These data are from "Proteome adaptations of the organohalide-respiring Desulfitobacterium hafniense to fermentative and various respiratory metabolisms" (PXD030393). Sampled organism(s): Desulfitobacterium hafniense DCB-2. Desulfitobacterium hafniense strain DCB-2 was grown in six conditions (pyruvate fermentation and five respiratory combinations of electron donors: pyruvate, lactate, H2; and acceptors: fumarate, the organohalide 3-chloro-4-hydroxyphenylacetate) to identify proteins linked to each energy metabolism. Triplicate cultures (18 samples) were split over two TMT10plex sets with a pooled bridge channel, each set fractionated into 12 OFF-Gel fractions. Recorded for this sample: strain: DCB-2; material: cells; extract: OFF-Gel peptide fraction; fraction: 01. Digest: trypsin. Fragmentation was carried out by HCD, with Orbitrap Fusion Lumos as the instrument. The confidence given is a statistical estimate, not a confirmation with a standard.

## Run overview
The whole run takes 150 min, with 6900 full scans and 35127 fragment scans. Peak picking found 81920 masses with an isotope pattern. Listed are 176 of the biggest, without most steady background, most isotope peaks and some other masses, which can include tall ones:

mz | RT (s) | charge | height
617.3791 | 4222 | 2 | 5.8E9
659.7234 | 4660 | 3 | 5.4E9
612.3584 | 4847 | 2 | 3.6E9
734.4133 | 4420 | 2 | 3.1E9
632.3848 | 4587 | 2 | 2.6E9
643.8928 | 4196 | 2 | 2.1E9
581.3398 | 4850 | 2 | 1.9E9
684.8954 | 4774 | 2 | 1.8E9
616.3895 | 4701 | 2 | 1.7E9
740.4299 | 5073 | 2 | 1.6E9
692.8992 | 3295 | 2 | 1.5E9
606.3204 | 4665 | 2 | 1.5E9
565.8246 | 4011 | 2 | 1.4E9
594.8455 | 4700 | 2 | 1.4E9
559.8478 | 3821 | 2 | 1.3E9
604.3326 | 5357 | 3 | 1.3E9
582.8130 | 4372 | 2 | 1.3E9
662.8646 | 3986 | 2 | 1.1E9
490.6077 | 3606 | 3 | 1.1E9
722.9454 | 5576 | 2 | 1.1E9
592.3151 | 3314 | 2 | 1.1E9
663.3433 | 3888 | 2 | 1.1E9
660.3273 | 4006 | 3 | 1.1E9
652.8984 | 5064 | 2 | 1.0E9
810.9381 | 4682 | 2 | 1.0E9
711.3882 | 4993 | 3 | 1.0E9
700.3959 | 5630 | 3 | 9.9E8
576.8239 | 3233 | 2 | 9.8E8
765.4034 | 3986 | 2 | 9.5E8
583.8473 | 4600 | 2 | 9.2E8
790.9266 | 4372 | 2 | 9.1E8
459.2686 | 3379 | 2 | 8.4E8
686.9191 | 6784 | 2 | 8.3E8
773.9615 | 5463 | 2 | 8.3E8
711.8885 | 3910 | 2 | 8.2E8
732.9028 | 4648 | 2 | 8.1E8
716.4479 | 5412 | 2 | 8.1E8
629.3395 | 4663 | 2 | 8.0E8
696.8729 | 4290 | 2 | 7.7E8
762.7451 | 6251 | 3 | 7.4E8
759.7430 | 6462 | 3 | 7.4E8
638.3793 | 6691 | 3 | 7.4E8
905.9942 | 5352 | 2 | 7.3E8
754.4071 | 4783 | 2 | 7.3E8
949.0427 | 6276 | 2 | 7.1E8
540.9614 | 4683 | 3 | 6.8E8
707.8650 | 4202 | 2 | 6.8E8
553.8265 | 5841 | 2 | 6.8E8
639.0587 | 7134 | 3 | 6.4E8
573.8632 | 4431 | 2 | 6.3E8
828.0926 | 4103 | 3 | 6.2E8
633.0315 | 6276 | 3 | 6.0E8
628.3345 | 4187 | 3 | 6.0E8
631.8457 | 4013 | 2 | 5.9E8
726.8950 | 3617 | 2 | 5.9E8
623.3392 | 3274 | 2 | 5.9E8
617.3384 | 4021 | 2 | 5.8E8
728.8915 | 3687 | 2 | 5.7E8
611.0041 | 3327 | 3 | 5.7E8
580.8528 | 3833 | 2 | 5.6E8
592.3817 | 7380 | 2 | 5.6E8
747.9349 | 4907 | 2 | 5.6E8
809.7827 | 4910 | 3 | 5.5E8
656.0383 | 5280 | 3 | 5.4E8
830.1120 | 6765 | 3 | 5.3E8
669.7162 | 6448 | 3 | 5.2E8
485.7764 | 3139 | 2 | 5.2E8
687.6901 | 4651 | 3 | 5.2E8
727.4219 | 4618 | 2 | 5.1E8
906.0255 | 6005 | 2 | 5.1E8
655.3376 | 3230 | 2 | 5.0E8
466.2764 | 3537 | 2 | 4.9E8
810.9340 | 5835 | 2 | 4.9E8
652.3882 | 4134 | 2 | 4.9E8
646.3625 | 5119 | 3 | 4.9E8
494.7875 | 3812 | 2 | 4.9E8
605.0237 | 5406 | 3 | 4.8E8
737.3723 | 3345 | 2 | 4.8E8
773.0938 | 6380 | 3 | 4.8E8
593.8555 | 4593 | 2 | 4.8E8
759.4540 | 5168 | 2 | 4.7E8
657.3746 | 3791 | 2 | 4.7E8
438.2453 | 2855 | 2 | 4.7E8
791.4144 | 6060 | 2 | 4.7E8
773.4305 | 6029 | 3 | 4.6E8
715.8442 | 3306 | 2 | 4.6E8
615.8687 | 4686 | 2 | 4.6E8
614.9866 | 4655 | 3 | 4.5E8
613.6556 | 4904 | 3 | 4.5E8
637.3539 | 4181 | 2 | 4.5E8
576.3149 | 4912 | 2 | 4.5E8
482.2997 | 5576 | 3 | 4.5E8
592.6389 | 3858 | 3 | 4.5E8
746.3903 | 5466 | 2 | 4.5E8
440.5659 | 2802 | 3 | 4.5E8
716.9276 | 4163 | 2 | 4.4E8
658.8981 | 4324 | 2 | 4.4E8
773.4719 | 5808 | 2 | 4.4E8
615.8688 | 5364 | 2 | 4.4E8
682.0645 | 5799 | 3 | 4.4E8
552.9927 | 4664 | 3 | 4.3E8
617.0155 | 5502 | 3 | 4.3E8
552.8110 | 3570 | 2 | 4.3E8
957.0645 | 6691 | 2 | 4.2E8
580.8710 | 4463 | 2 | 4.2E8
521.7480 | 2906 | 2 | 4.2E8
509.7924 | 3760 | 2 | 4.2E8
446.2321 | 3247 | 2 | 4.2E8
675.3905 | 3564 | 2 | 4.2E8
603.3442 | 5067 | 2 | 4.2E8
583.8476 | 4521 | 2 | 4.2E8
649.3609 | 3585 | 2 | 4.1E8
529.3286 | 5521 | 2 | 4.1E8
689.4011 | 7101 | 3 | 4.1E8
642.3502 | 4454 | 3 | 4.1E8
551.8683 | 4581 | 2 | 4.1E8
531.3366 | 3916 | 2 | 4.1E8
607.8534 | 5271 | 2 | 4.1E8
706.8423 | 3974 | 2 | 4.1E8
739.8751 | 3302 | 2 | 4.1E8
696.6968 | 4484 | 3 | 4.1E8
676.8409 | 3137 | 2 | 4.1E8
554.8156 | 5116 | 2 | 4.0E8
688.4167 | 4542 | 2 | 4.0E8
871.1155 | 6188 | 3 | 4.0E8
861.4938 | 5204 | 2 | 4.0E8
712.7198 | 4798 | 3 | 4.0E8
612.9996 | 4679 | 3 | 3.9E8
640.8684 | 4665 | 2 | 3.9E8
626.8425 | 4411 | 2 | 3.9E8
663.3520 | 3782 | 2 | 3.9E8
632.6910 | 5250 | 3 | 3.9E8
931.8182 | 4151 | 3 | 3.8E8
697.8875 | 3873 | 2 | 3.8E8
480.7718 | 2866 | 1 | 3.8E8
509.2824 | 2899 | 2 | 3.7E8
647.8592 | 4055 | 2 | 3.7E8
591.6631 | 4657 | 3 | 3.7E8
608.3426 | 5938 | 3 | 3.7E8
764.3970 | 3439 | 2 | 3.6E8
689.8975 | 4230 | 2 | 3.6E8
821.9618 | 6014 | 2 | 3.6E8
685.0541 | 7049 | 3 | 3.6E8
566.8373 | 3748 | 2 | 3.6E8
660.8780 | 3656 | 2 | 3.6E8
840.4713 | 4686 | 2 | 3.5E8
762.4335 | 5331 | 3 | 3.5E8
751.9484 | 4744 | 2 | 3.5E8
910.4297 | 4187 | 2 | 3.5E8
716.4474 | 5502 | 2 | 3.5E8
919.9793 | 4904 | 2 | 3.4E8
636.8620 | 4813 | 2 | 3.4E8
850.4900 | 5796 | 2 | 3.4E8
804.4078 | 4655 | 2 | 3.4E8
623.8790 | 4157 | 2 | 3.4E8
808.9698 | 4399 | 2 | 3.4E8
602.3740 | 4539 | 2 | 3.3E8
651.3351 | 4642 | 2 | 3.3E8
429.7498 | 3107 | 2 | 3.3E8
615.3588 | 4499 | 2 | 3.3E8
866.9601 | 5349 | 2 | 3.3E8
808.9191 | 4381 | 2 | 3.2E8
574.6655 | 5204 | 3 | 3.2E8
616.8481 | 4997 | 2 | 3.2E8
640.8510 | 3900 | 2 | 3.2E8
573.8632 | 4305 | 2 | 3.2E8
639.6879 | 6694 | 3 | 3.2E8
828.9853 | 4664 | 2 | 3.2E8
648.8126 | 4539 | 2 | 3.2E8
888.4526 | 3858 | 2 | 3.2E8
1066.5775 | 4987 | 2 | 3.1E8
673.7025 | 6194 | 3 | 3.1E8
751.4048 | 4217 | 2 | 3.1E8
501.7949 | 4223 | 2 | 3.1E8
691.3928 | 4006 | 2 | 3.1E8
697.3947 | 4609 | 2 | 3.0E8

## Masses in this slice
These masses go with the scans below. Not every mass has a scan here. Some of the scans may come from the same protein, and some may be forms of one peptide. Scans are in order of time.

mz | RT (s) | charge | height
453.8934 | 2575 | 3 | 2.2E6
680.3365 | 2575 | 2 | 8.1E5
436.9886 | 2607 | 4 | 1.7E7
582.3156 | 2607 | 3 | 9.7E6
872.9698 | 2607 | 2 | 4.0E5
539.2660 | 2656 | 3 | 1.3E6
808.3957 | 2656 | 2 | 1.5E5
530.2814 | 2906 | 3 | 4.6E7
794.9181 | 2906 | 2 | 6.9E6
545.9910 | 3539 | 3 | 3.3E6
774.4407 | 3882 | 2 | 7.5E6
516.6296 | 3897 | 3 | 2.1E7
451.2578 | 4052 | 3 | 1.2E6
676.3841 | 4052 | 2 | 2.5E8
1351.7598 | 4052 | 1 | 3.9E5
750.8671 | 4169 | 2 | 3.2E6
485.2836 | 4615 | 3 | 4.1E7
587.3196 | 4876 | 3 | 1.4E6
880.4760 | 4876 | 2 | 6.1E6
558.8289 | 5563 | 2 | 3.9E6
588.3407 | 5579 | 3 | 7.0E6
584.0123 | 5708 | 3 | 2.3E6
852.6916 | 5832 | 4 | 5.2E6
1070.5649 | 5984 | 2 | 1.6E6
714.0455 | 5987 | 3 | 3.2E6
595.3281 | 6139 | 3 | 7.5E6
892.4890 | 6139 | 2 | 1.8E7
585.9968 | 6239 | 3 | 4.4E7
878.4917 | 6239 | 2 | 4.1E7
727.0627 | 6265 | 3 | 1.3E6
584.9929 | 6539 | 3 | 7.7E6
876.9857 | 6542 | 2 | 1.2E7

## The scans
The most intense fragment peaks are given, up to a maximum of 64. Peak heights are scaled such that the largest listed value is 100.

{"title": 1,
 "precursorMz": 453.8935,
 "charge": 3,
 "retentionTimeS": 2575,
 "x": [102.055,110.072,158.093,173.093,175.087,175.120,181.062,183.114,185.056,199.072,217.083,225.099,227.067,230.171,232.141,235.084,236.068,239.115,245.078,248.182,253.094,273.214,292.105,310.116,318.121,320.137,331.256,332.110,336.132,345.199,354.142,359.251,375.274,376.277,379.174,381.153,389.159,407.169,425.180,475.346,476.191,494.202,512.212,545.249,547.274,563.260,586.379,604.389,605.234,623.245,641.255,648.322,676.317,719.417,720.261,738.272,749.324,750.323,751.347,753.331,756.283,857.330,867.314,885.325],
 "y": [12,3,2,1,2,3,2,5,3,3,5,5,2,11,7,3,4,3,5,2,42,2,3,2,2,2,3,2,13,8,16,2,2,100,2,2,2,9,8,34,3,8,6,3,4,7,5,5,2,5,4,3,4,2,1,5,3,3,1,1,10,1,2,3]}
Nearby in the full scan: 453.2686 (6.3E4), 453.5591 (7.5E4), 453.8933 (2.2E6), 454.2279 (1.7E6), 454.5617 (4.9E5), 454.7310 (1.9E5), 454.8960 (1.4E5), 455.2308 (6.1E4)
Labelled peaks:
376.277: y1 +K[+229.1629]
475.346: y2 +V
604.389: y3 +E
719.417: y4 +D
253.094: b2 +DH
354.142: b3 +T
425.180: b4 +A
512.212: b5 +S
641.255: b6 +E
756.283: b7 +D
885.325: b8 +E
359.251: y1-NH3
586.379: y3-H2O
235.084: b2-H2O
336.132: b3-H2O
407.169: b4-H2O
494.202: b5-H2O
623.245: b6-H2O
738.272: b7-H2O
867.314: b8-H2O
225.099: a2
857.330: a8
173.093: int. TA
199.072: int. SE-H2O
217.083: int. SE
227.067: int. ED-H2O
239.115: int. HT
245.078: int. ED
332.110: int. SED
102.055: Imm-E
110.072: Imm-H
230.171: intact tag
Best match: DHTASEDEVK[+229.1629] - high
Source protein: Ribosome-recycling factor (frr, B8FRG2)

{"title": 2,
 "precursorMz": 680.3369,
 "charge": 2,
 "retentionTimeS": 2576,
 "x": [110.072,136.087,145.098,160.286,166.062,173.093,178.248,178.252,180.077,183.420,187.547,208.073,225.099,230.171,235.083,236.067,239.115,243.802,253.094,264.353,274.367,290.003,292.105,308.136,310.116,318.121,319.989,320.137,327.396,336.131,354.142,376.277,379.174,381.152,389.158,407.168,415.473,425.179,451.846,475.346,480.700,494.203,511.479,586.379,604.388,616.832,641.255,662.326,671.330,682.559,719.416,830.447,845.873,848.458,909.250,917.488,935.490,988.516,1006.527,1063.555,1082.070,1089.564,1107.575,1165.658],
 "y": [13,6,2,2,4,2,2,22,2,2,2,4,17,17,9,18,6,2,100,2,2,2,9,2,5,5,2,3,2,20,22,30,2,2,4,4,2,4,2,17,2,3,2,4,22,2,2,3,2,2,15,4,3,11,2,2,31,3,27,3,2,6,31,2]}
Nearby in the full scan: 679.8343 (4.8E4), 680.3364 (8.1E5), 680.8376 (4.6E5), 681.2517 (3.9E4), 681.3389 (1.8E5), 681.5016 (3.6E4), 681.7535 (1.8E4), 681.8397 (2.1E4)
The same neutral mass as scan 1, at another charge and at about the same time. Recurring here: that scan's b2, b3, b4, b6, y1, y2, y3 and y4.
Labelled peaks:
376.277: y1 +K[+229.1629]
475.346: y2 +V
604.388: y3 +E
719.416: y4 +D
848.458: y5 +E
935.490: y6 +S
1006.527: y7 +A
1107.575: y8 +T
253.094: b2 +DH
354.142: b3 +T
425.179: b4 +A
641.255: b6 +SE
586.379: y3-H2O
830.447: y5-H2O
917.488: y6-H2O
988.516: y7-H2O
1089.564: y8-H2O
235.083: b2-H2O
336.131: b3-H2O
407.168: b4-H2O
494.203: b5-H2O
225.099: a2
671.330: precursor-H2O++
145.098: int. TA-CO
173.093: int. TA
239.115: int. HT
110.072: Imm-H
230.171: intact tag
Best match: DHTASEDEVK[+229.1629] - high
Source protein: Ribosome-recycling factor (frr, B8FRG2)

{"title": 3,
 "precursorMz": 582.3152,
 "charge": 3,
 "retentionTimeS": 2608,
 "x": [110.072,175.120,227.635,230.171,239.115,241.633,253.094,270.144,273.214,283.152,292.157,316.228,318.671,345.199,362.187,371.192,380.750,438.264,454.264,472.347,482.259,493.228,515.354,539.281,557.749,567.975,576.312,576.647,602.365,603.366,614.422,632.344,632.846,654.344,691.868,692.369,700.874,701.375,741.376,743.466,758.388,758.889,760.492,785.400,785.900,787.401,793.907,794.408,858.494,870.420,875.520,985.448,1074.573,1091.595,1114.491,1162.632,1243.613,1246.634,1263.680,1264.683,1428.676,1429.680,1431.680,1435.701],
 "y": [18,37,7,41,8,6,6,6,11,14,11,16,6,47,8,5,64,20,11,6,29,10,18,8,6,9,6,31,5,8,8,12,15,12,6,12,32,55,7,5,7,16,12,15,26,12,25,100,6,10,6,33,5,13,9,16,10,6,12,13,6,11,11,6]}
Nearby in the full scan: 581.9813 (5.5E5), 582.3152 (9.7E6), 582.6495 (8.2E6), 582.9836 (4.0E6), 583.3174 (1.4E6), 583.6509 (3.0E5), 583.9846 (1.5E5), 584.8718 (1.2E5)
Labelled peaks:
175.120: y1 +R
316.228: y3++ +VK[+229.1629]
760.492: y4 +E
380.750: y4++
875.520: y5 +D
438.264: y5++
1091.595: y7 +SE
1162.632: y8 +A
1263.680: y9 +T
632.344: y9++
700.874: y10++ +H
345.199: b1 +[+229.1629]-D
482.259: b2 +H
241.633: b2++
292.157: b3++ +T
654.344: b4 +A
741.376: b5 +S
371.192: b5++
870.420: b6 +E
985.448: b7 +D
493.228: b7++
1114.491: b8 +E
557.749: b8++
515.354: y2-NH3
614.422: y3-NH3
743.466: y4-NH3
858.494: y5-NH3
1074.573: y7-NH3
691.868: y10-H2O++
283.152: b3-H2O++
318.671: b4-H2O++
362.187: b5-H2O++
454.264: a2
576.312: precursor-H2O+++
239.115: int. HT
110.072: Imm-H
230.171: intact tag
632.846: y9++ M+1
701.375: y10++ M+1
1264.683: y9 M+1
Best match: [+229.1629]-DHTASEDEVK[+229.1629]R - high
Source protein: Ribosome-recycling factor (frr, B8FRG2)

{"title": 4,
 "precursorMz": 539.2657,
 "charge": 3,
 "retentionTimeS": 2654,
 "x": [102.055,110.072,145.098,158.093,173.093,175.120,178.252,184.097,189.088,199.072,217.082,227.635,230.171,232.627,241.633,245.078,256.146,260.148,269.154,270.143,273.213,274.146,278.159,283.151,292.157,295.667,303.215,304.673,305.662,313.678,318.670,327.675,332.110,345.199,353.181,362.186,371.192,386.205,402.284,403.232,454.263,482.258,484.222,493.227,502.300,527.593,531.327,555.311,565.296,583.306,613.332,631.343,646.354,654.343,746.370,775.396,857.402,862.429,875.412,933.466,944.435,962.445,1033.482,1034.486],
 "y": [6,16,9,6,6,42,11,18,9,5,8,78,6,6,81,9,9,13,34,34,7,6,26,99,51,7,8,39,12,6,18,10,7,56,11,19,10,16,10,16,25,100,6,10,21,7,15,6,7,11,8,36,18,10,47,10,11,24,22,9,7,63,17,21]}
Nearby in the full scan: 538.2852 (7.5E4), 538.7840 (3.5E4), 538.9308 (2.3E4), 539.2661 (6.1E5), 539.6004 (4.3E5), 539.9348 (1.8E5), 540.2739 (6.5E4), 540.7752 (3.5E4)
Compared with scan 3, this peptide measures about 129.15 Da lighter. Recurring here: that scan's b1, b2, b2++, b3++, b4, b5++, b7++ and y1. Moved by the same mass: that scan's y4 to 631.343, y5 to 746.370, y7 to 962.445, y8 to 1033.482.
Labelled peaks:
175.120: y1 +R
403.232: y2 +K[+100.0160]
502.300: y3 +V
631.343: y4 +E
746.370: y5 +D
875.412: y6 +E
962.445: y7 +S
1033.482: y8 +A
345.199: b1 +[+229.1629]-D
482.258: b2 +H
241.633: b2++
583.306: b3 +T
292.157: b3++
654.343: b4 +A
327.675: b4++
371.192: b5++ +S
493.227: b7++ +ED
158.093: y1-NH3
386.205: y2-NH3
613.332: y4-H2O
857.402: y6-H2O
944.435: y7-H2O
232.627: b2-H2O++
565.296: b3-H2O
283.151: b3-H2O++
318.670: b4-H2O++
362.186: b5-H2O++
484.222: b7-H2O++
454.263: a2
555.311: a3
145.098: int. TA-CO
173.093: int. TA
189.088: int. SE-CO
199.072: int. SE-H2O
217.082: int. SE
245.078: int. ED
332.110: int. SED
102.055: Imm-E
110.072: Imm-H
230.171: intact tag
1034.486: y8 M+1
Best match: [+229.1629]-DHTASEDEVK[+100.0160]R - fairly high
Source protein: Ribosome-recycling factor (frr, B8FRG2)

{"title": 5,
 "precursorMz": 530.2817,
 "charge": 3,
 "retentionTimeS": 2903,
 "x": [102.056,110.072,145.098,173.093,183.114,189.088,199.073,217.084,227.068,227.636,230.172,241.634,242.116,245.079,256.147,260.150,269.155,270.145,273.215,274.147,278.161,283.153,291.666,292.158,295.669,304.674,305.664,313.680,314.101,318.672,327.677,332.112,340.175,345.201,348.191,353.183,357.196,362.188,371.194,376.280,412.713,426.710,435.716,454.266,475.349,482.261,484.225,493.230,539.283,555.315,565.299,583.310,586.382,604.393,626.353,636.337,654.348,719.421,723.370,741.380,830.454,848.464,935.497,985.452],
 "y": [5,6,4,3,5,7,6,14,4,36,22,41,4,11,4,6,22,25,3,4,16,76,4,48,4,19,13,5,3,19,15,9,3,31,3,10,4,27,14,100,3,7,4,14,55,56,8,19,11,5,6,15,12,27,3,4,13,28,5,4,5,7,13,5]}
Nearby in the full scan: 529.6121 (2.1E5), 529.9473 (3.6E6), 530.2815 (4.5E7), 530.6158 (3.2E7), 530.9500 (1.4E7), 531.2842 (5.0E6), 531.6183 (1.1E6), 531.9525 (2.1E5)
Relative to scan 2, the neutral mass is about 229.16 Da heavier. Shared peaks include scan 2's y1, y2, y3, y4, y5 and y6. Shifted by that mass: that scan's b2 to 482.261, b3 to 583.310, b4 to 654.348.
Labelled peaks:
376.280: y1 +K[+229.1629]
475.349: y2 +V
604.393: y3 +E
719.421: y4 +D
848.464: y5 +E
935.497: y6 +S
345.201: b1 +[+229.1629]-D
482.261: b2 +H
241.634: b2++
583.310: b3 +T
292.158: b3++
654.348: b4 +A
327.677: b4++
741.380: b5 +S
371.194: b5++
435.716: b6++ +E
985.452: b7 +D
493.230: b7++
586.382: y3-H2O
830.454: y5-H2O
565.299: b3-H2O
283.153: b3-H2O++
636.337: b4-H2O
318.672: b4-H2O++
723.370: b5-H2O
362.188: b5-H2O++
426.710: b6-H2O++
484.225: b7-H2O++
454.266: a2
555.315: a3
626.353: a4
145.098: int. TA-CO
173.093: int. TA
189.088: int. SE-CO
199.073: int. SE-H2O
217.084: int. SE
227.068: int. ED-H2O
245.079: int. ED
314.101: int. SED-H2O
332.112: int. SED
102.056: Imm-E
110.072: Imm-H
230.172: intact tag
Best match: [+229.1629]-DHTASEDEVK[+229.1629] - high
Source protein: Ribosome-recycling factor (frr, B8FRG2)

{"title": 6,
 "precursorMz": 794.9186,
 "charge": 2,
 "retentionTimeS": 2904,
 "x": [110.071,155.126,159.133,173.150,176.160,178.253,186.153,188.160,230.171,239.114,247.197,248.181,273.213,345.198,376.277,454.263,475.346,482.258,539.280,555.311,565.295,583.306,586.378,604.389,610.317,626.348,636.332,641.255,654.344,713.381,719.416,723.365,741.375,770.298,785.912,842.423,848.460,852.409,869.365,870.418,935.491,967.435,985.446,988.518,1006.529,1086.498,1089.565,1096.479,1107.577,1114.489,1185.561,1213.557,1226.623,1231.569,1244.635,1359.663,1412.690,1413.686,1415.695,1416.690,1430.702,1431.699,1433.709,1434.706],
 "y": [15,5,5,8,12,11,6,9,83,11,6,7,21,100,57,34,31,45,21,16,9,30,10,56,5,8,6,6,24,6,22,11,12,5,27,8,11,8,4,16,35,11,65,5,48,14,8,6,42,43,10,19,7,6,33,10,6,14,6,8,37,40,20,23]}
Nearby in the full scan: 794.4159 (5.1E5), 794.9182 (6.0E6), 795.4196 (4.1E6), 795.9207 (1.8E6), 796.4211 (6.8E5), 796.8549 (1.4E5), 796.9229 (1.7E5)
Same neutral mass as scan 5, in a different charge state and at about the same time. Recurring here: that scan's b5, b7, y1, y2, y3, y4, y5 and y6.
Labelled peaks:
376.277: y1 +K[+229.1629]
475.346: y2 +V
604.389: y3 +E
719.416: y4 +D
848.460: y5 +E
935.491: y6 +S
1006.529: y7 +A
1107.577: y8 +T
1244.635: y9 +H
345.198: b1 +[+229.1629]-D
482.258: b2 +H
583.306: b3 +T
654.344: b4 +A
741.375: b5 +S
870.418: b6 +E
985.446: b7 +D
1114.489: b8 +E
1213.557: b9 +V
586.378: y3-H2O
988.518: y7-H2O
1089.565: y8-H2O
1226.623: y9-H2O
565.295: b3-H2O
636.332: b4-H2O
723.365: b5-H2O
852.409: b6-H2O
967.435: b7-H2O
1096.479: b8-H2O
454.263: a2
555.311: a3
626.348: a4
713.381: a5
842.423: a6
1086.498: a8
1185.561: a9
785.912: precursor-H2O++
239.114: int. HT
110.071: Imm-H
230.171: intact tag
Best match: [+229.1629]-DHTASEDEVK[+229.1629] - high
Source protein: Ribosome-recycling factor (frr, B8FRG2)

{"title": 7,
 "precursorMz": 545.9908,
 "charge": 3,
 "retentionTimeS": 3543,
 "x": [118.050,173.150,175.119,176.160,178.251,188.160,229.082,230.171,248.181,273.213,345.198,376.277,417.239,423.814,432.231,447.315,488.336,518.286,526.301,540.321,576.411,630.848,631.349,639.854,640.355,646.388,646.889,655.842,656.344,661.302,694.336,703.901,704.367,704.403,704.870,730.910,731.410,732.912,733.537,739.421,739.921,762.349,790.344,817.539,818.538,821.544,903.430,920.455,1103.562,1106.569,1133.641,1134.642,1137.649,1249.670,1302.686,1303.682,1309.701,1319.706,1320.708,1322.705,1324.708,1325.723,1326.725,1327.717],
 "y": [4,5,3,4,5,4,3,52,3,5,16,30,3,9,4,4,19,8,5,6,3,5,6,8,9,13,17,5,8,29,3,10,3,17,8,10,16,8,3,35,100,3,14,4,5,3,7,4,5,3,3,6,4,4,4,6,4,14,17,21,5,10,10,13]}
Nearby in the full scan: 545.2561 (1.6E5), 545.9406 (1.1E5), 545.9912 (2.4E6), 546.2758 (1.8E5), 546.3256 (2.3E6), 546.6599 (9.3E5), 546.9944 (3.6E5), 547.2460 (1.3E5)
Labelled peaks:
376.277: y1 +K[+229.1629]
733.537: y2 +K[+229.1629]
423.814: y3++ +L
488.336: y4++ +E
646.388: y7++ +SND
345.198: b1 +[+229.1629]-D
432.231: b2 +S
661.302: b4 +ND
790.344: b5 +E
903.430: b6 +L
630.848: b7++ +K[+229.1629]
762.349: a5
540.321: precursor-NH3+++
230.171: intact tag
631.349: b7++ M+1
646.889: y7++ M+1
Best match: [+229.1629]-DSNDELK[+229.1629]K[+229.1629] - high
Source protein: Ribosome-recycling factor (frr, B8FRG2)

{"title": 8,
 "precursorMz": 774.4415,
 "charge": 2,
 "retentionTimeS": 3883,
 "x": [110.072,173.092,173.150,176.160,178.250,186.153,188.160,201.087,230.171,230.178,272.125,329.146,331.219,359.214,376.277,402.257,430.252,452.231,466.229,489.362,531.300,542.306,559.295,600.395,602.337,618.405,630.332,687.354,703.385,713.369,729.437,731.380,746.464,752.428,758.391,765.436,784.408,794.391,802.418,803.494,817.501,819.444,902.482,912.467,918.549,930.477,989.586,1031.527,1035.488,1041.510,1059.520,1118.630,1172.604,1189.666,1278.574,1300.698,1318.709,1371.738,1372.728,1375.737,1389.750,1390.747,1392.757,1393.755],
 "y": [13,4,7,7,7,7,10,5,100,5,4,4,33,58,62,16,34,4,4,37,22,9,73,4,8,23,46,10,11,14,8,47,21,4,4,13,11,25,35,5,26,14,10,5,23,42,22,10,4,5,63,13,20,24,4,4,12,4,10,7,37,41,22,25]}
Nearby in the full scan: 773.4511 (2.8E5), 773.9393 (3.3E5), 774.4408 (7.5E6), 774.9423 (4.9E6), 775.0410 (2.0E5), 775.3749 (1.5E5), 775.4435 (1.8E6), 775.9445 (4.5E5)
Labelled peaks:
376.277: y1 +K[+229.1629]
489.362: y2 +I
618.405: y3 +E
746.464: y4 +Q
817.501: y5 +A
918.549: y6 +T
989.586: y7 +A
1118.630: y8 +E
1189.666: y9 +A
359.214: b1 +[+229.1629]-E
430.252: b2 +A
559.295: b3 +E
630.332: b4 +A
731.380: b5 +T
802.418: b6 +A
930.477: b7 +Q
1059.520: b8 +E
1172.604: b9 +I
600.395: y3-H2O
729.437: y4-NH3
713.369: b5-H2O
784.408: b6-H2O
912.467: b7-H2O
1041.510: b8-H2O
331.219: a1
402.257: a2
531.300: a3
602.337: a4
703.385: a5
902.482: a7
1031.527: a8
765.436: precursor-H2O++
173.092: int. AT
201.087: int. AE
272.125: int. AEA
329.146: int. AQE
230.171: intact tag
Best match: [+229.1629]-EAEATAQEIK[+229.1629] - high
Source protein: Uncharacterized protein (Dhaf_0816, B8FWZ3)

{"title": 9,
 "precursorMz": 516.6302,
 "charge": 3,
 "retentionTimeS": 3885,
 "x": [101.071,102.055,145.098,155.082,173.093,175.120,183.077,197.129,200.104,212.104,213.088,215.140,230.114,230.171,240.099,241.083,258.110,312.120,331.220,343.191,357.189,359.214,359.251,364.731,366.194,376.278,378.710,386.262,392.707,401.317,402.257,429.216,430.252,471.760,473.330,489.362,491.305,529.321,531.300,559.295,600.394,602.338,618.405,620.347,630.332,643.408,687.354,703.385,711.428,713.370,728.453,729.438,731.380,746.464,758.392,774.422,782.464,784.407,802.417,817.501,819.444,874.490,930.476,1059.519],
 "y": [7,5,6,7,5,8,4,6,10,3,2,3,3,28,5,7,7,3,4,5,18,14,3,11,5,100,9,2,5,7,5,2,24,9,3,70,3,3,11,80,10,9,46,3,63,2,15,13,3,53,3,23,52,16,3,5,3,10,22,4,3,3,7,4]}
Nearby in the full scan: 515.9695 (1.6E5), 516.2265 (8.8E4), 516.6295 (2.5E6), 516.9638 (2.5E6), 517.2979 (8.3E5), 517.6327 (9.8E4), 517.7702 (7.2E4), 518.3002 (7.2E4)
The same neutral mass as scan 8, in a different charge state and at about the same time. Recurring here: scan 8's b6, b7, b8, y1, y2, y3, y4 and y5.
Labelled peaks:
376.278: y1 +K[+229.1629]
489.362: y2 +I
618.405: y3 +E
746.464: y4 +Q
817.501: y5 +A
359.214: b1 +[+229.1629]-E
430.252: b2 +A
559.295: b3 +E
630.332: b4 +A
731.380: b5 +T
802.417: b6 +A
930.476: b7 +Q
1059.519: b8 +E
359.251: y1-NH3
600.394: y3-H2O
728.453: y4-H2O
729.438: y4-NH3
364.731: y4-H2O++
713.370: b5-H2O
784.407: b6-H2O
331.220: a1
402.257: a2
531.300: a3
602.338: a4
703.385: a5
774.422: a6
145.098: int. AT-CO
155.082: int. AT-H2O
173.093: int. AT
200.104: int. AQ
230.114: int. QE-CO
240.099: int. QE-H2O
258.110: int. QE
101.071: Imm-Q
102.055: Imm-E
230.171: intact tag
Best match: [+229.1629]-EAEATAQEIK[+229.1629] - high
Source protein: Uncharacterized protein (Dhaf_0816, B8FWZ3)

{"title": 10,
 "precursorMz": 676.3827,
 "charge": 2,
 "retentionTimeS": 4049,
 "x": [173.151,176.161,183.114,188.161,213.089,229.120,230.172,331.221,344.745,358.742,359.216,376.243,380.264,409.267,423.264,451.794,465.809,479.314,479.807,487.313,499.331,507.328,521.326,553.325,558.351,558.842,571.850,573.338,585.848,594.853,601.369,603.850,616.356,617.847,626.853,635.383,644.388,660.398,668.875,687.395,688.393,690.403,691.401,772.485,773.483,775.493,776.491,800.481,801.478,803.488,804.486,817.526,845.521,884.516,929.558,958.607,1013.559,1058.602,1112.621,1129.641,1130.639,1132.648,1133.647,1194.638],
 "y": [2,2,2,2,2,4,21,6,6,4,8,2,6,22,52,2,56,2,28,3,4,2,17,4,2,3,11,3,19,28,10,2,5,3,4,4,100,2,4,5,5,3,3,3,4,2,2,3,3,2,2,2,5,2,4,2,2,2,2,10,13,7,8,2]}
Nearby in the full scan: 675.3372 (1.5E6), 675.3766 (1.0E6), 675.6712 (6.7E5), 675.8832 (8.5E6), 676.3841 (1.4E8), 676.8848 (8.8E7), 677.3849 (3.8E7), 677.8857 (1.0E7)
Labelled peaks:
359.216: b1 +[+229.1629]-E
845.521: b3 +K[+229.1629]E
958.607: b4 +I
479.807: b4++
553.325: b5++ +M[+15.9949]
617.847: b6++ +E
229.120: y2-H2O
929.558: y6-CH4SO
331.221: a1
817.526: a3
644.388: precursor-CH4SO++
230.172: intact tag
Best match: [+229.1629]-EK[+229.1629]EIM[+15.9949]EV - fairly high
Source protein: Ribosome-recycling factor (frr, B8FRG2)

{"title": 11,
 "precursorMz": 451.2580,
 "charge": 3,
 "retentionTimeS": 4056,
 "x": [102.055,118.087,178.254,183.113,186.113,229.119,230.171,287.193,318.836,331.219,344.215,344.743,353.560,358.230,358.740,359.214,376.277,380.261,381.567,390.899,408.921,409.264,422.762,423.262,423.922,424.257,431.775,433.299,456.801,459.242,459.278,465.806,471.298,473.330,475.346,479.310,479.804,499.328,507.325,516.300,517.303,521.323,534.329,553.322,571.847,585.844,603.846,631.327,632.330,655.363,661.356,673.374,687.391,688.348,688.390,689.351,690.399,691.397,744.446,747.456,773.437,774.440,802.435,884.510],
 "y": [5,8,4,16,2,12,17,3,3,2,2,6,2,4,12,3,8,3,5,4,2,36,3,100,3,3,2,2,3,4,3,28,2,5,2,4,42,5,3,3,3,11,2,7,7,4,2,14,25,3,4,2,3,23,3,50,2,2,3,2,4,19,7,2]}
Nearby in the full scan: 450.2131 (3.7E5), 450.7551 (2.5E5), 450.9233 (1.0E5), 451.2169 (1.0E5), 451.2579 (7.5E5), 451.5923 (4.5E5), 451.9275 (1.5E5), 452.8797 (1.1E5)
The same neutral mass as scan 10, at another charge and at about the same time. Recurring here: scan 10's b1, b4++ and b5++.
Labelled peaks:
118.087: y1 +V
359.214: b1 +[+229.1629]-E
358.740: b2++ +K[+229.1629]
423.262: b3++ +E
479.804: b4++ +I
553.322: b5++ +M[+15.9949]
229.119: y2-H2O
331.219: a1
102.055: Imm-E
230.171: intact tag
Best match: [+229.1629]-EK[+229.1629]EIM[+15.9949]EV - high
Source protein: Ribosome-recycling factor (frr, B8FRG2)

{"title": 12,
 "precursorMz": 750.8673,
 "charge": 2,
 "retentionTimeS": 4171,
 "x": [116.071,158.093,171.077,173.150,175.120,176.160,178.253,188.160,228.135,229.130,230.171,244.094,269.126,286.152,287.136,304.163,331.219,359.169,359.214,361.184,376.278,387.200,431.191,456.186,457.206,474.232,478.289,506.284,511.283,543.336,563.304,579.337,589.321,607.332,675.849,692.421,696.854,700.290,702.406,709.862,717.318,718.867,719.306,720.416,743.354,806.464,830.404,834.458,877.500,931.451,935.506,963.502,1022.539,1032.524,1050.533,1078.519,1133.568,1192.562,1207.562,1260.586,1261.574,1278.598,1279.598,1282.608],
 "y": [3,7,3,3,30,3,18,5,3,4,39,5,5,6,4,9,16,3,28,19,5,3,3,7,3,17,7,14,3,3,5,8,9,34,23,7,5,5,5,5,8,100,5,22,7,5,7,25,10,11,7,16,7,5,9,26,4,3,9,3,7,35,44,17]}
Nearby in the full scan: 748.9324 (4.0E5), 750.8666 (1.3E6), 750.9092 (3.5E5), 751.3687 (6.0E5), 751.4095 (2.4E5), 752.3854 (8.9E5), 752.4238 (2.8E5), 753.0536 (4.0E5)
Labelled peaks:
175.120: y1 +R
304.163: y2 +E
359.214: b1 +[+229.1629]-E
506.284: b2 +F
607.332: b3 +T
720.416: b4 +I
834.458: b5 +N
963.502: b6 +E
1050.533: b7 +S
158.093: y1-NH3
286.152: y2-H2O
287.136: y2-NH3
387.200: y3-CH4SO
474.232: y4-CH4SO
717.318: y6-CH4SO
830.404: y7-CH4SO
931.451: y8-CH4SO
1078.519: y9-CH4SO
589.321: b3-H2O
702.406: b4-H2O
1032.524: b7-H2O
1133.568: b8-CH4SO
331.219: a1
478.289: a2
579.337: a3
692.421: a4
806.464: a5
935.506: a6
1022.539: a7
718.867: precursor-CH4SO++
230.171: intact tag
Best match: [+229.1629]-EFTINESM[+15.9949]ER - high
Source protein: Radical SAM domain protein (Dhaf_4724, B8FYW7)

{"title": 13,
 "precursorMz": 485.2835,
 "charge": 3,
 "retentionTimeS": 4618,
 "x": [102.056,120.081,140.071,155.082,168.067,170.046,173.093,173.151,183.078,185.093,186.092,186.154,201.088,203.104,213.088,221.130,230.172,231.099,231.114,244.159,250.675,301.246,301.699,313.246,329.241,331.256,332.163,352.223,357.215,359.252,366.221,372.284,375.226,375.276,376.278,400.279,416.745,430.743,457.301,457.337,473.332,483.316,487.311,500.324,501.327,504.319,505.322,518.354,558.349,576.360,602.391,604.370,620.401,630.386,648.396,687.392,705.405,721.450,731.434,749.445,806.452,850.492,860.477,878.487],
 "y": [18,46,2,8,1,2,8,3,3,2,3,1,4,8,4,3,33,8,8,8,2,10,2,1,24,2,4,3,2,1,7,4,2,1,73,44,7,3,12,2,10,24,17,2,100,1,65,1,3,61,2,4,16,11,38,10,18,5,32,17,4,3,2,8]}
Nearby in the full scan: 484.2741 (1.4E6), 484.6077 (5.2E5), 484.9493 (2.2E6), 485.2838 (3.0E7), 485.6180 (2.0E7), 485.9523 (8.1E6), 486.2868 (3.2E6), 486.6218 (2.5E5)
Labelled peaks:
376.278: y1 +K[+229.1629]
505.322: y2 +E
576.360: y3 +A
705.405: y4 +E
806.452: y5 +T
329.241: b1 +[+229.1629]-V
400.279: b2 +A
501.327: b3 +T
648.396: b4 +F
749.445: b5 +T
878.487: b6 +E
359.252: y1-NH3
487.311: y2-H2O
244.159: y2-H2O++
558.349: y3-H2O
687.392: y4-H2O
483.316: b3-H2O
630.386: b4-H2O
731.434: b5-H2O
860.477: b6-H2O
301.246: a1
372.284: a2
473.332: a3
620.401: a4
721.450: a5
850.492: a6
155.082: int. AT-H2O
173.093: int. AT
183.078: int. EA-H2O
201.088: int. EA
203.104: int. TE-CO
213.088: int. TE-H2O
231.099: int. TE
102.056: Imm-E
120.081: Imm-F
230.172: intact tag
Best match: [+229.1629]-VATFTEAEK[+229.1629] - high
Source protein: Peptidoglycan-binding LysM (Dhaf_2242, B8FSR2)

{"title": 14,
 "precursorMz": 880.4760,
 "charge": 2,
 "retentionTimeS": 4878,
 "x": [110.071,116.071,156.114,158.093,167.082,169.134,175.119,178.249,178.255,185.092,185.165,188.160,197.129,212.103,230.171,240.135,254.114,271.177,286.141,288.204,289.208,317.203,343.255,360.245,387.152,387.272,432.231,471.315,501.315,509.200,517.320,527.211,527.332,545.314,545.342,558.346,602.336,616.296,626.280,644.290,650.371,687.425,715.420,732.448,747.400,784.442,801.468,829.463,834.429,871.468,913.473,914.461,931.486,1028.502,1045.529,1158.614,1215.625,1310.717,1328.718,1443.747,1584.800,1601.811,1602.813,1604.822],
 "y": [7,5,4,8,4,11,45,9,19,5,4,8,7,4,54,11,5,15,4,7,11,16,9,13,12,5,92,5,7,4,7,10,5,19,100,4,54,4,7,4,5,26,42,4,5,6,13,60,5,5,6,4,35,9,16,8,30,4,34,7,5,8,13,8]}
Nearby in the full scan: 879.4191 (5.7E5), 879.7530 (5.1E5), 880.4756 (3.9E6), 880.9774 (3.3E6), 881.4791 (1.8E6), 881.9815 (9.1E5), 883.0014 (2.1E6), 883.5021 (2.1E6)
Labelled peaks:
175.119: y1 +R
288.204: y2 +I
387.272: y3 +V
545.342: y5 +GT
747.400: y7 +SD
834.429: y8 +S
931.486: y9 +P
1045.529: y10 +N
1158.614: y11 +L
1328.718: y13 +LG
1443.747: y14 +D
317.203: b1 +[+229.1629]-S
432.231: b2 +D
545.314: b3 +L
602.336: b4 +G
715.420: b5 +L
829.463: b6 +N
158.093: y1-NH3
271.177: y2-NH3
527.332: y5-H2O
913.473: y9-H2O
914.461: y9-NH3
1028.502: y10-NH3
1310.717: y13-H2O
289.208: a1
517.320: a3
687.425: a5
801.468: a6
871.468: precursor-H2O++
167.082: int. PS-H2O
185.092: int. PS
212.103: int. NP
286.141: int. DLG
387.152: int. PSSD
230.171: intact tag
Best match: [+229.1629]-SDLGLNPSSDGTVIR - high
Source protein: Ribosome-recycling factor (frr, B8FRG2)

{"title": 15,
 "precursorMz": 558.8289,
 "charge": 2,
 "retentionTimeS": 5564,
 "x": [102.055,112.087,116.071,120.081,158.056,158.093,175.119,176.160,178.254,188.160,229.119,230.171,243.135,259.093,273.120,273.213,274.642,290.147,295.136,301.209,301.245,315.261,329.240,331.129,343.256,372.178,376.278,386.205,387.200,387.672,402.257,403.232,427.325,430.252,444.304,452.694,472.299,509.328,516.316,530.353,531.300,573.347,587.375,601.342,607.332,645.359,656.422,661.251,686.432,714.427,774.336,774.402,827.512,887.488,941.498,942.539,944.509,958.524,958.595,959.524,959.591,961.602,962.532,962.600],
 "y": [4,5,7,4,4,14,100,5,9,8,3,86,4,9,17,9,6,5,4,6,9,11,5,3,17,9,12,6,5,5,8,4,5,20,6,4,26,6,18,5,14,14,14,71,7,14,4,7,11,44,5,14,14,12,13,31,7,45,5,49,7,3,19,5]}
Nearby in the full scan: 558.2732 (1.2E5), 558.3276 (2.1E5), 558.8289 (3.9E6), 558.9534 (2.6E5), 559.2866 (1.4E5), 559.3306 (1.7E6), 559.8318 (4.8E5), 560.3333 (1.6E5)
Labelled peaks:
175.119: y1 +R
290.147: y2 +D
403.232: y3 +L
516.316: y4 +L
645.359: y5 +E
774.402: y6 +E
343.256: b1 +[+229.1629]-L
472.299: b2 +E
601.342: b3 +E
714.427: b4 +L
827.512: b5 +L
942.539: b6 +D
158.093: y1-NH3
273.120: y2-NH3
386.205: y3-NH3
315.261: a1
444.304: a2
573.347: a3
686.432: a4
229.119: int. LD
243.135: int. EL
259.093: int. EE
372.178: int. EEL
102.055: Imm-E
112.087: Imm-R-NH3
230.171: intact tag
Best match: [+229.1629]-LEELLDR - high
Source protein: Radical SAM domain protein (Dhaf_4724, B8FYW7)

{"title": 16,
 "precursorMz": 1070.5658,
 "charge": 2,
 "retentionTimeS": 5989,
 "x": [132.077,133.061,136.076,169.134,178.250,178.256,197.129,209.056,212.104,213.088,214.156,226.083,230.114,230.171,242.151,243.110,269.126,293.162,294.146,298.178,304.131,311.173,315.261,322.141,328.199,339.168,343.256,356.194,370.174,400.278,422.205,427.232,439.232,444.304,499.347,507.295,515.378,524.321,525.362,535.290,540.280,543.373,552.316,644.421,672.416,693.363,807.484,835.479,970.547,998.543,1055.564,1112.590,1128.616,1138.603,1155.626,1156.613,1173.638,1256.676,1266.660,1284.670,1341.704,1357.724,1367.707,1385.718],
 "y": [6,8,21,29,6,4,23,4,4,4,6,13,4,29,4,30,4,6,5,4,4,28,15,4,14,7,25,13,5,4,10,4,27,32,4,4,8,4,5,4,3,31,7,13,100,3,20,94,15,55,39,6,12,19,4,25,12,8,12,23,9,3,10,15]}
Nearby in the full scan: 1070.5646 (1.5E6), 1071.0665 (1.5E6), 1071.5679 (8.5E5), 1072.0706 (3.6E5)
Labelled peaks:
133.061: y1 +N
343.256: b1 +[+229.1629]-I
444.304: b2 +T
543.373: b3 +V
672.416: b4 +E
835.479: b5 +Y
998.543: b6 +Y
1055.564: b7 +G
1156.613: b8 +T
1284.670: b9 +Q
1385.718: b10 +T
427.232: y4-H2O
525.362: b3-H2O
1138.603: b8-H2O
1266.660: b9-H2O
1367.707: b10-H2O
315.261: a1
515.378: a3
644.421: a4
807.484: a5
970.547: a6
1128.616: a8
1256.676: a9
1357.724: a10
169.134: int. PV-CO
197.129: int. PV
212.104: int. TQ-H2O
214.156: int. QL-CO
230.114: int. TQ
242.151: int. QL
243.110: int. NQ
298.178: int. TPV
304.131: int. YGT-H2O
311.173: int. PVN
322.141: int. YGT
356.194: int. NQL
439.232: int. PVNQ
552.316: int. PVNQL
136.076: Imm-Y
230.171: intact tag
Best match: [+229.1629]-ITVEYYGTQTPVNQLAN - high
Source protein: Ribosome-recycling factor (frr, B8FRG2)

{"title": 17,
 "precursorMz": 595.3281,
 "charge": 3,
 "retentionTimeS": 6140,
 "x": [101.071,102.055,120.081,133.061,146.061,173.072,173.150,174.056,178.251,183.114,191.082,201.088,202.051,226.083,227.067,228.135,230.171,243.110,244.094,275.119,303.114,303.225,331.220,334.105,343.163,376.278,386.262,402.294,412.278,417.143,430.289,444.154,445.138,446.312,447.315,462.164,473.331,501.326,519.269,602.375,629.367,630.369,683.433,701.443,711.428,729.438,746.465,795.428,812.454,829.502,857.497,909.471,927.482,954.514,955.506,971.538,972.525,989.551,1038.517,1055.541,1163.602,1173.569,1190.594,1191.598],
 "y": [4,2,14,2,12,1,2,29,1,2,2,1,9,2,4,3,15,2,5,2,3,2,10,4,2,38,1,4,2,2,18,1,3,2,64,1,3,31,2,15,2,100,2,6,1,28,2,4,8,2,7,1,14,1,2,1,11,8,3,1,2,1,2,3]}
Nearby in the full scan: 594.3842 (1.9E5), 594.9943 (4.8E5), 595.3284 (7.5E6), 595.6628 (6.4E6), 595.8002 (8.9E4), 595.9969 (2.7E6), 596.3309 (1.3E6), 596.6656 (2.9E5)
Labelled peaks:
376.278: y1 +K[+229.1629]
447.315: y2 +A
812.454: y4 +W[+31.9898]F
927.482: y5 +D
1055.541: y6 +Q
331.220: b1 +[+229.1629]-T
430.289: b2 +V
501.326: b3 +A
630.369: b4 +E
729.438: b5 +V
857.497: b6 +Q
972.525: b7 +D
1190.594: b8 +W[+31.9898]
795.428: y4-NH3
909.471: y5-H2O
1038.517: y6-NH3
519.269: y6-H2O++
412.278: b2-H2O
711.428: b5-H2O
954.514: b7-H2O
955.506: b7-NH3
1173.569: b8-NH3
303.225: a1
402.294: a2
473.331: a3
602.375: a4
701.443: a5
829.502: a6
201.088: int. AE
228.135: int. VQ
244.094: int. QD
334.105: int. DW[+31.9898]
343.163: int. VQD
462.164: int. QDW[+31.9898]
101.071: Imm-Q
102.055: Imm-E
120.081: Imm-F
230.171: intact tag
1191.598: b8 M+1
Best match: [+229.1629]-TVAEVQDW[+31.9898]FAK[+229.1629] - fairly high
Source protein: Peptidoglycan-binding LysM (Dhaf_2242, B8FSR2)

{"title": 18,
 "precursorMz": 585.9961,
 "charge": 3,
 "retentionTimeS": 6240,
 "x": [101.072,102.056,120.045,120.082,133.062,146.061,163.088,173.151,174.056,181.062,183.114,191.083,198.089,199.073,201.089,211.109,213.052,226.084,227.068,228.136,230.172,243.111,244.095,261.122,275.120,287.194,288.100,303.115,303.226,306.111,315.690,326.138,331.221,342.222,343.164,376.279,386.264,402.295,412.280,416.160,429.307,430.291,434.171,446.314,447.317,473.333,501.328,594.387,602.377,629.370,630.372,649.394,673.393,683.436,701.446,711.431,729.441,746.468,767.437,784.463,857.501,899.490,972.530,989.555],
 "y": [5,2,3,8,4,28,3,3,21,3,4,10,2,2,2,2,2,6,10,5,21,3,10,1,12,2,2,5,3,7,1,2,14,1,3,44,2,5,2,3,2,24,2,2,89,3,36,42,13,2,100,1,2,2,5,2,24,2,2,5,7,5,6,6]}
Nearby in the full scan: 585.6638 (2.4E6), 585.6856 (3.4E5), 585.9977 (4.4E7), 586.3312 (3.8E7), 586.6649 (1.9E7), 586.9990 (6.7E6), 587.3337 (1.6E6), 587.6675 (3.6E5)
Relative to scan 17, the neutral mass is about 28.00 Da lighter. The peaks in common include that scan's b2, b3, b4, b5, b6, b7, y1 and y2. Moved by the same mass: that scan's y4 to 784.463, y5 to 899.490.
Labelled peaks:
376.279: y1 +K[+229.1629]
447.317: y2 +A
594.387: y3 +F
784.463: y4 +W[+3.9949]
899.490: y5 +D
331.221: b1 +[+229.1629]-T
430.291: b2 +V
501.328: b3 +A
630.372: b4 +E
729.441: b5 +V
857.501: b6 +Q
972.530: b7 +D
429.307: y2-H2O
767.437: y4-NH3
412.280: b2-H2O
711.431: b5-H2O
303.226: a1
402.295: a2
473.333: a3
602.377: a4
701.446: a5
201.089: int. AE
228.136: int. VQ
244.095: int. QD
306.111: int. DW[+3.9949]
343.164: int. VQD
434.171: int. QDW[+3.9949]
101.072: Imm-Q
102.056: Imm-E
120.082: Imm-F
230.172: intact tag
Best match: [+229.1629]-TVAEVQDW[+3.9949]FAK[+229.1629] - fairly high
Source protein: Peptidoglycan-binding LysM (Dhaf_2242, B8FSR2)

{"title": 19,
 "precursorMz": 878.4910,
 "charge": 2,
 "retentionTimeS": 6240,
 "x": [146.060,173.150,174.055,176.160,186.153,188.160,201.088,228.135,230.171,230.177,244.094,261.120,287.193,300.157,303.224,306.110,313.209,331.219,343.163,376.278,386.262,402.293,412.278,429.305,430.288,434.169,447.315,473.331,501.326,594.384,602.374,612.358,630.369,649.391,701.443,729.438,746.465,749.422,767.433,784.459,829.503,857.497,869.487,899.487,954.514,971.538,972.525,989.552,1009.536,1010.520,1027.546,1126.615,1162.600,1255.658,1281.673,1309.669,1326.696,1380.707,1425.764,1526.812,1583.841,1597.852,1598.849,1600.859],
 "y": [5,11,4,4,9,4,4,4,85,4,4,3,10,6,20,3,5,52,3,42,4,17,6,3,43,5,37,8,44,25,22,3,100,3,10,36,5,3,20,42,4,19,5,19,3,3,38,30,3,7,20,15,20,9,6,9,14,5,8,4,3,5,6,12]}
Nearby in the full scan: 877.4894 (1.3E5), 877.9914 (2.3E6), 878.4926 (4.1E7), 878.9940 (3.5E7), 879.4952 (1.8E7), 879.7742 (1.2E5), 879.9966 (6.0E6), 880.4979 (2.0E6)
Same neutral mass as scan 18, at another charge and at about the same time. Recurring here: scan 18's b5, b6, b7, y1, y2, y3, y4 and y5.
Labelled peaks:
376.278: y1 +K[+229.1629]
447.315: y2 +A
594.384: y3 +F
784.459: y4 +W[+3.9949]
899.487: y5 +D
1027.546: y6 +Q
1126.615: y7 +V
1255.658: y8 +E
1326.696: y9 +A
1425.764: y10 +V
331.219: b1 +[+229.1629]-T
430.288: b2 +V
501.326: b3 +A
630.369: b4 +E
729.438: b5 +V
857.497: b6 +Q
972.525: b7 +D
1162.600: b8 +W[+3.9949]
1309.669: b9 +F
1380.707: b10 +A
429.305: y2-H2O
767.433: y4-NH3
1009.536: y6-H2O
1010.520: y6-NH3
412.278: b2-H2O
612.358: b4-H2O
954.514: b7-H2O
303.224: a1
402.293: a2
473.331: a3
602.374: a4
701.443: a5
829.503: a6
1281.673: a9
869.487: precursor-H2O++
201.088: int. AE
228.135: int. VQ
244.094: int. QD
300.157: int. VAE
306.110: int. DW[+3.9949]
343.163: int. VQD
434.169: int. QDW[+3.9949]
230.171: intact tag
Best match: [+229.1629]-TVAEVQDW[+3.9949]FAK[+229.1629] - fairly high
Source protein: Peptidoglycan-binding LysM (Dhaf_2242, B8FSR2)

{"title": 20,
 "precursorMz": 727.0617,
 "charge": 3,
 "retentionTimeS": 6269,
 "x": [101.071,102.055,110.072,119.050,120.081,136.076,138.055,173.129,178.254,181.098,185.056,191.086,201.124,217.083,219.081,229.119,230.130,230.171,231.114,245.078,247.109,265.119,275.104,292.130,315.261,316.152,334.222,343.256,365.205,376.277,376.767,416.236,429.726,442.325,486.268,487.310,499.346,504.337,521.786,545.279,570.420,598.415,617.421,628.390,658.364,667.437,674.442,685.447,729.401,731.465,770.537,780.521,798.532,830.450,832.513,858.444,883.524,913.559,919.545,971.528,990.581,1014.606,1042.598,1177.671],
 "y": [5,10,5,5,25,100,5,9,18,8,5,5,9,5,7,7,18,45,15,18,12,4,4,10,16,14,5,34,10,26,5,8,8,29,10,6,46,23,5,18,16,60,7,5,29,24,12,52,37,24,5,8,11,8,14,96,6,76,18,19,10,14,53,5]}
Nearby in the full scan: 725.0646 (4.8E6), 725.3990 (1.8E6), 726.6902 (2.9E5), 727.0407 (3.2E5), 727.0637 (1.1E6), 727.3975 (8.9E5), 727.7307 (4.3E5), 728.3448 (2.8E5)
Labelled peaks:
376.277: y1 +K[+229.1629]
504.337: y2 +Q
617.421: y3 +L
674.442: y4 +G
731.465: y5 +G
832.513: y6 +T
919.545: y7 +S
990.581: y8 +A
416.236: b2 +[+229.1629]-AD
545.279: b3 +E
658.364: b4 +L
729.401: b5 +A
858.444: b6 +E
971.528: b7 +L
487.310: y2-NH3
830.450: a6
101.071: Imm-Q
102.055: Imm-E
230.171: intact tag
Best match: [+229.1629]-ADELAELAM[+15.9949]ASTGGLQK[+229.1629] - high
Source protein: Uncharacterized protein (Dhaf_0816, B8FWZ3)

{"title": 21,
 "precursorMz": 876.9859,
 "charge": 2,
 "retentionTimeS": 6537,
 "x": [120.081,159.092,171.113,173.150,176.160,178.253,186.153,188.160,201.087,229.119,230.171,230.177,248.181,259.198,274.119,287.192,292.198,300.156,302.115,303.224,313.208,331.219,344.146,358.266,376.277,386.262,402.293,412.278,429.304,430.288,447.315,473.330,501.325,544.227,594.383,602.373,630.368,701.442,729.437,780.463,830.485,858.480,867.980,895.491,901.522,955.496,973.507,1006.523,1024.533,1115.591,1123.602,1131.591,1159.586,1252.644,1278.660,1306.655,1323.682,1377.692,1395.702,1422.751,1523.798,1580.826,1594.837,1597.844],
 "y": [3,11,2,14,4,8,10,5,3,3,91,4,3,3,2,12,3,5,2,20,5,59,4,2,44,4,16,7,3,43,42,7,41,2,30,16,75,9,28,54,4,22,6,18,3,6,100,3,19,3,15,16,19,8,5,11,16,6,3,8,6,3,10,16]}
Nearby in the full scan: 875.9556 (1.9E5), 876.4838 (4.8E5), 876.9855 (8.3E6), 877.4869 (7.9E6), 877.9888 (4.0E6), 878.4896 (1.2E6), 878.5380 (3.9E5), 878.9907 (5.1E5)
Compared with scan 18, the neutral mass is about 3.01 Da lighter. Recurring here: scan 18's b1, b2, b3, b4, b5, y1, y2 and y3.
Labelled peaks:
376.277: y1 +K[+229.1629]
447.315: y2 +A
594.383: y3 +F
780.463: y4 +W
895.491: y5 +D
1024.533: y6 +Q[+0.9840]
1123.602: y7 +V
1252.644: y8 +E
1323.682: y9 +A
1422.751: y10 +V
331.219: b1 +[+229.1629]-T
430.288: b2 +V
501.325: b3 +A
630.368: b4 +E
729.437: b5 +V
858.480: b6 +Q[+0.9840]
973.507: b7 +D
1159.586: b8 +W
1306.655: b9 +F
1377.692: b10 +A
358.266: y1-H2O
429.304: y2-H2O
1006.523: y6-H2O
412.278: b2-H2O
955.496: b7-H2O
303.224: a1
402.293: a2
473.330: a3
602.373: a4
701.442: a5
830.485: a6
1131.591: a8
1278.660: a9
867.980: precursor-H2O++
171.113: int. VA
201.087: int. AE
229.119: int. EV
274.119: int. DW-CO
300.156: int. VAE
302.115: int. DW
344.146: int. VQ[+0.9840]D
120.081: Imm-F
159.092: Imm-W
230.171: intact tag
Best match: [+229.1629]-TVAEVQ[+0.9840]DWFAK[+229.1629] - high
Source protein: Peptidoglycan-binding LysM (Dhaf_2242, B8FSR2)

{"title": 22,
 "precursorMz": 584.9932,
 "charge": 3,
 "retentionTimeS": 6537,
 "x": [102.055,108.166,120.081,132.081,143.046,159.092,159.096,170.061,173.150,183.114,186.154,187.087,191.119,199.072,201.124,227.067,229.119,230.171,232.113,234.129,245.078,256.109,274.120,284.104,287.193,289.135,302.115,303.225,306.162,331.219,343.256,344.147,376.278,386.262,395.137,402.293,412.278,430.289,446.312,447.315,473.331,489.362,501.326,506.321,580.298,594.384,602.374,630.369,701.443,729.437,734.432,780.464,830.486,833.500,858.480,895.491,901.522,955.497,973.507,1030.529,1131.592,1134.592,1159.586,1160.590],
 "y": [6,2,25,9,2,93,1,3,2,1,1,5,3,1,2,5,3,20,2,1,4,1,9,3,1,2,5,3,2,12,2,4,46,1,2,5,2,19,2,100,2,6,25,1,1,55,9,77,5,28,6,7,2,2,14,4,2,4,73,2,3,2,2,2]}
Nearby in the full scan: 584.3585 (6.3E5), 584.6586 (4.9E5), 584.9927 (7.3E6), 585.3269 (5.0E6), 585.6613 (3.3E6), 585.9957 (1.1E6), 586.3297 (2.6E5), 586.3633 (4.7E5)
The same neutral mass as scan 21, at another charge and at about the same time. The peaks in common include that scan's b6, b7, b8, y1, y2, y3, y4 and y5.
Labelled peaks:
376.278: y1 +K[+229.1629]
447.315: y2 +A
594.384: y3 +F
780.464: y4 +W
895.491: y5 +D
331.219: b1 +[+229.1629]-T
430.289: b2 +V
501.326: b3 +A
630.369: b4 +E
729.437: b5 +V
858.480: b6 +Q[+0.9840]
973.507: b7 +D
1159.586: b8 +W
412.278: b2-H2O
955.497: b7-H2O
303.225: a1
402.293: a2
473.331: a3
602.374: a4
701.443: a5
830.486: a6
1131.592: a8
201.124: int. EV-CO
229.119: int. EV
245.078: int. Q[+0.9840]D
274.120: int. DW-CO
302.115: int. DW
344.147: int. VQ[+0.9840]D
102.055: Imm-E
120.081: Imm-F
159.092: Imm-W
230.171: intact tag
1160.590: b8 M+1
Best match: [+229.1629]-TVAEVQ[+0.9840]DWFAK[+229.1629] - high
Source protein: Peptidoglycan-binding LysM (Dhaf_2242, B8FSR2)

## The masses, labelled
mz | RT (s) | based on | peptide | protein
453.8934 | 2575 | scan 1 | DHTASEDEVK[+229.1629] | frr
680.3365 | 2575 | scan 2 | DHTASEDEVK[+229.1629] | frr
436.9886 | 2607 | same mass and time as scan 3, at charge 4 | [+229.1629]-DHTASEDEVK[+229.1629]R | frr
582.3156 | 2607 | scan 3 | [+229.1629]-DHTASEDEVK[+229.1629]R | frr
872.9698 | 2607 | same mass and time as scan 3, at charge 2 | [+229.1629]-DHTASEDEVK[+229.1629]R | frr
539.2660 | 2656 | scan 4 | [+229.1629]-DHTASEDEVK[+100.0160]R | frr
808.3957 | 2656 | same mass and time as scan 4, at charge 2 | [+229.1629]-DHTASEDEVK[+100.0160]R | frr
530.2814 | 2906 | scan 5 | [+229.1629]-DHTASEDEVK[+229.1629] | frr
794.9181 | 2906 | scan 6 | [+229.1629]-DHTASEDEVK[+229.1629] | frr
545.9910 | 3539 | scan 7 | [+229.1629]-DSNDELK[+229.1629]K[+229.1629] | frr
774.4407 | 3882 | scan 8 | [+229.1629]-EAEATAQEIK[+229.1629] | Uncharacterized protein (B8FWZ3)
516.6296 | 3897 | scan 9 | [+229.1629]-EAEATAQEIK[+229.1629] | Uncharacterized protein (B8FWZ3)
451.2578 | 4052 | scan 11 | [+229.1629]-EK[+229.1629]EIM[+15.9949]EV | frr
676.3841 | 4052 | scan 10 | [+229.1629]-EK[+229.1629]EIM[+15.9949]EV | frr
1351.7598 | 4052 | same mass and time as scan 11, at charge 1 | [+229.1629]-EK[+229.1629]EIM[+15.9949]EV | frr
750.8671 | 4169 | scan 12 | [+229.1629]-EFTINESM[+15.9949]ER | Radical SAM domain protein (B8FYW7)
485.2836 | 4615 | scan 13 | [+229.1629]-VATFTEAEK[+229.1629] | Peptidoglycan-binding LysM (B8FSR2)
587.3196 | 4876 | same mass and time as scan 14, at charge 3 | [+229.1629]-SDLGLNPSSDGTVIR | frr
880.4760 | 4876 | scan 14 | [+229.1629]-SDLGLNPSSDGTVIR | frr
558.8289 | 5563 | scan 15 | [+229.1629]-LEELLDR | Radical SAM domain protein (B8FYW7)
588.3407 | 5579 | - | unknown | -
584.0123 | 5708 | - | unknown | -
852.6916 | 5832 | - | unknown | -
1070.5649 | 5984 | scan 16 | [+229.1629]-ITVEYYGTQTPVNQLAN | frr
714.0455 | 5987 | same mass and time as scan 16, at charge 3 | [+229.1629]-ITVEYYGTQTPVNQLAN | frr
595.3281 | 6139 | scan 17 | [+229.1629]-TVAEVQDW[+31.9898]FAK[+229.1629] | Peptidoglycan-binding LysM (B8FSR2)
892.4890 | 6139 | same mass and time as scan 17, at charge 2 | [+229.1629]-TVAEVQDW[+31.9898]FAK[+229.1629] | Peptidoglycan-binding LysM (B8FSR2)
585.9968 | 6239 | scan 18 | [+229.1629]-TVAEVQDW[+3.9949]FAK[+229.1629] | Peptidoglycan-binding LysM (B8FSR2)
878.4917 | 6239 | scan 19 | [+229.1629]-TVAEVQDW[+3.9949]FAK[+229.1629] | Peptidoglycan-binding LysM (B8FSR2)
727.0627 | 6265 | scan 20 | [+229.1629]-ADELAELAM[+15.9949]ASTGGLQK[+229.1629] | Uncharacterized protein (B8FWZ3)
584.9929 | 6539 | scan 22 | [+229.1629]-TVAEVQ[+0.9840]DWFAK[+229.1629] | Peptidoglycan-binding LysM (B8FSR2)
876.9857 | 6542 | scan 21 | [+229.1629]-TVAEVQ[+0.9840]DWFAK[+229.1629] | Peptidoglycan-binding LysM (B8FSR2)

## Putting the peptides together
- Scans 1, 2, 3, 4, 5, 6, 7, 10, 11, 14 and 16: 6 peptides of Ribosome-recycling factor (frr, B8FRG2). These scans cover residues 40-56, 85-99, 134-141, 145-155 and 179-185 of its 185 residues.
- Scans 8, 9 and 20: 2 peptides of Uncharacterized protein (Dhaf_0816, B8FWZ3). These scans cover residues 125-134 and 186-202 of its 222 residues.
- Scans 12 and 15: 2 peptides of Radical SAM domain protein (Dhaf_4724, B8FYW7). These scans cover residues 37-46 and 405-411 of its 581 residues.
- Scans 13, 17, 18, 19, 21 and 22: 2 peptides of Peptidoglycan-binding LysM (Dhaf_2242, B8FSR2). These scans cover residues 255-265 and 290-298 of its 334 residues.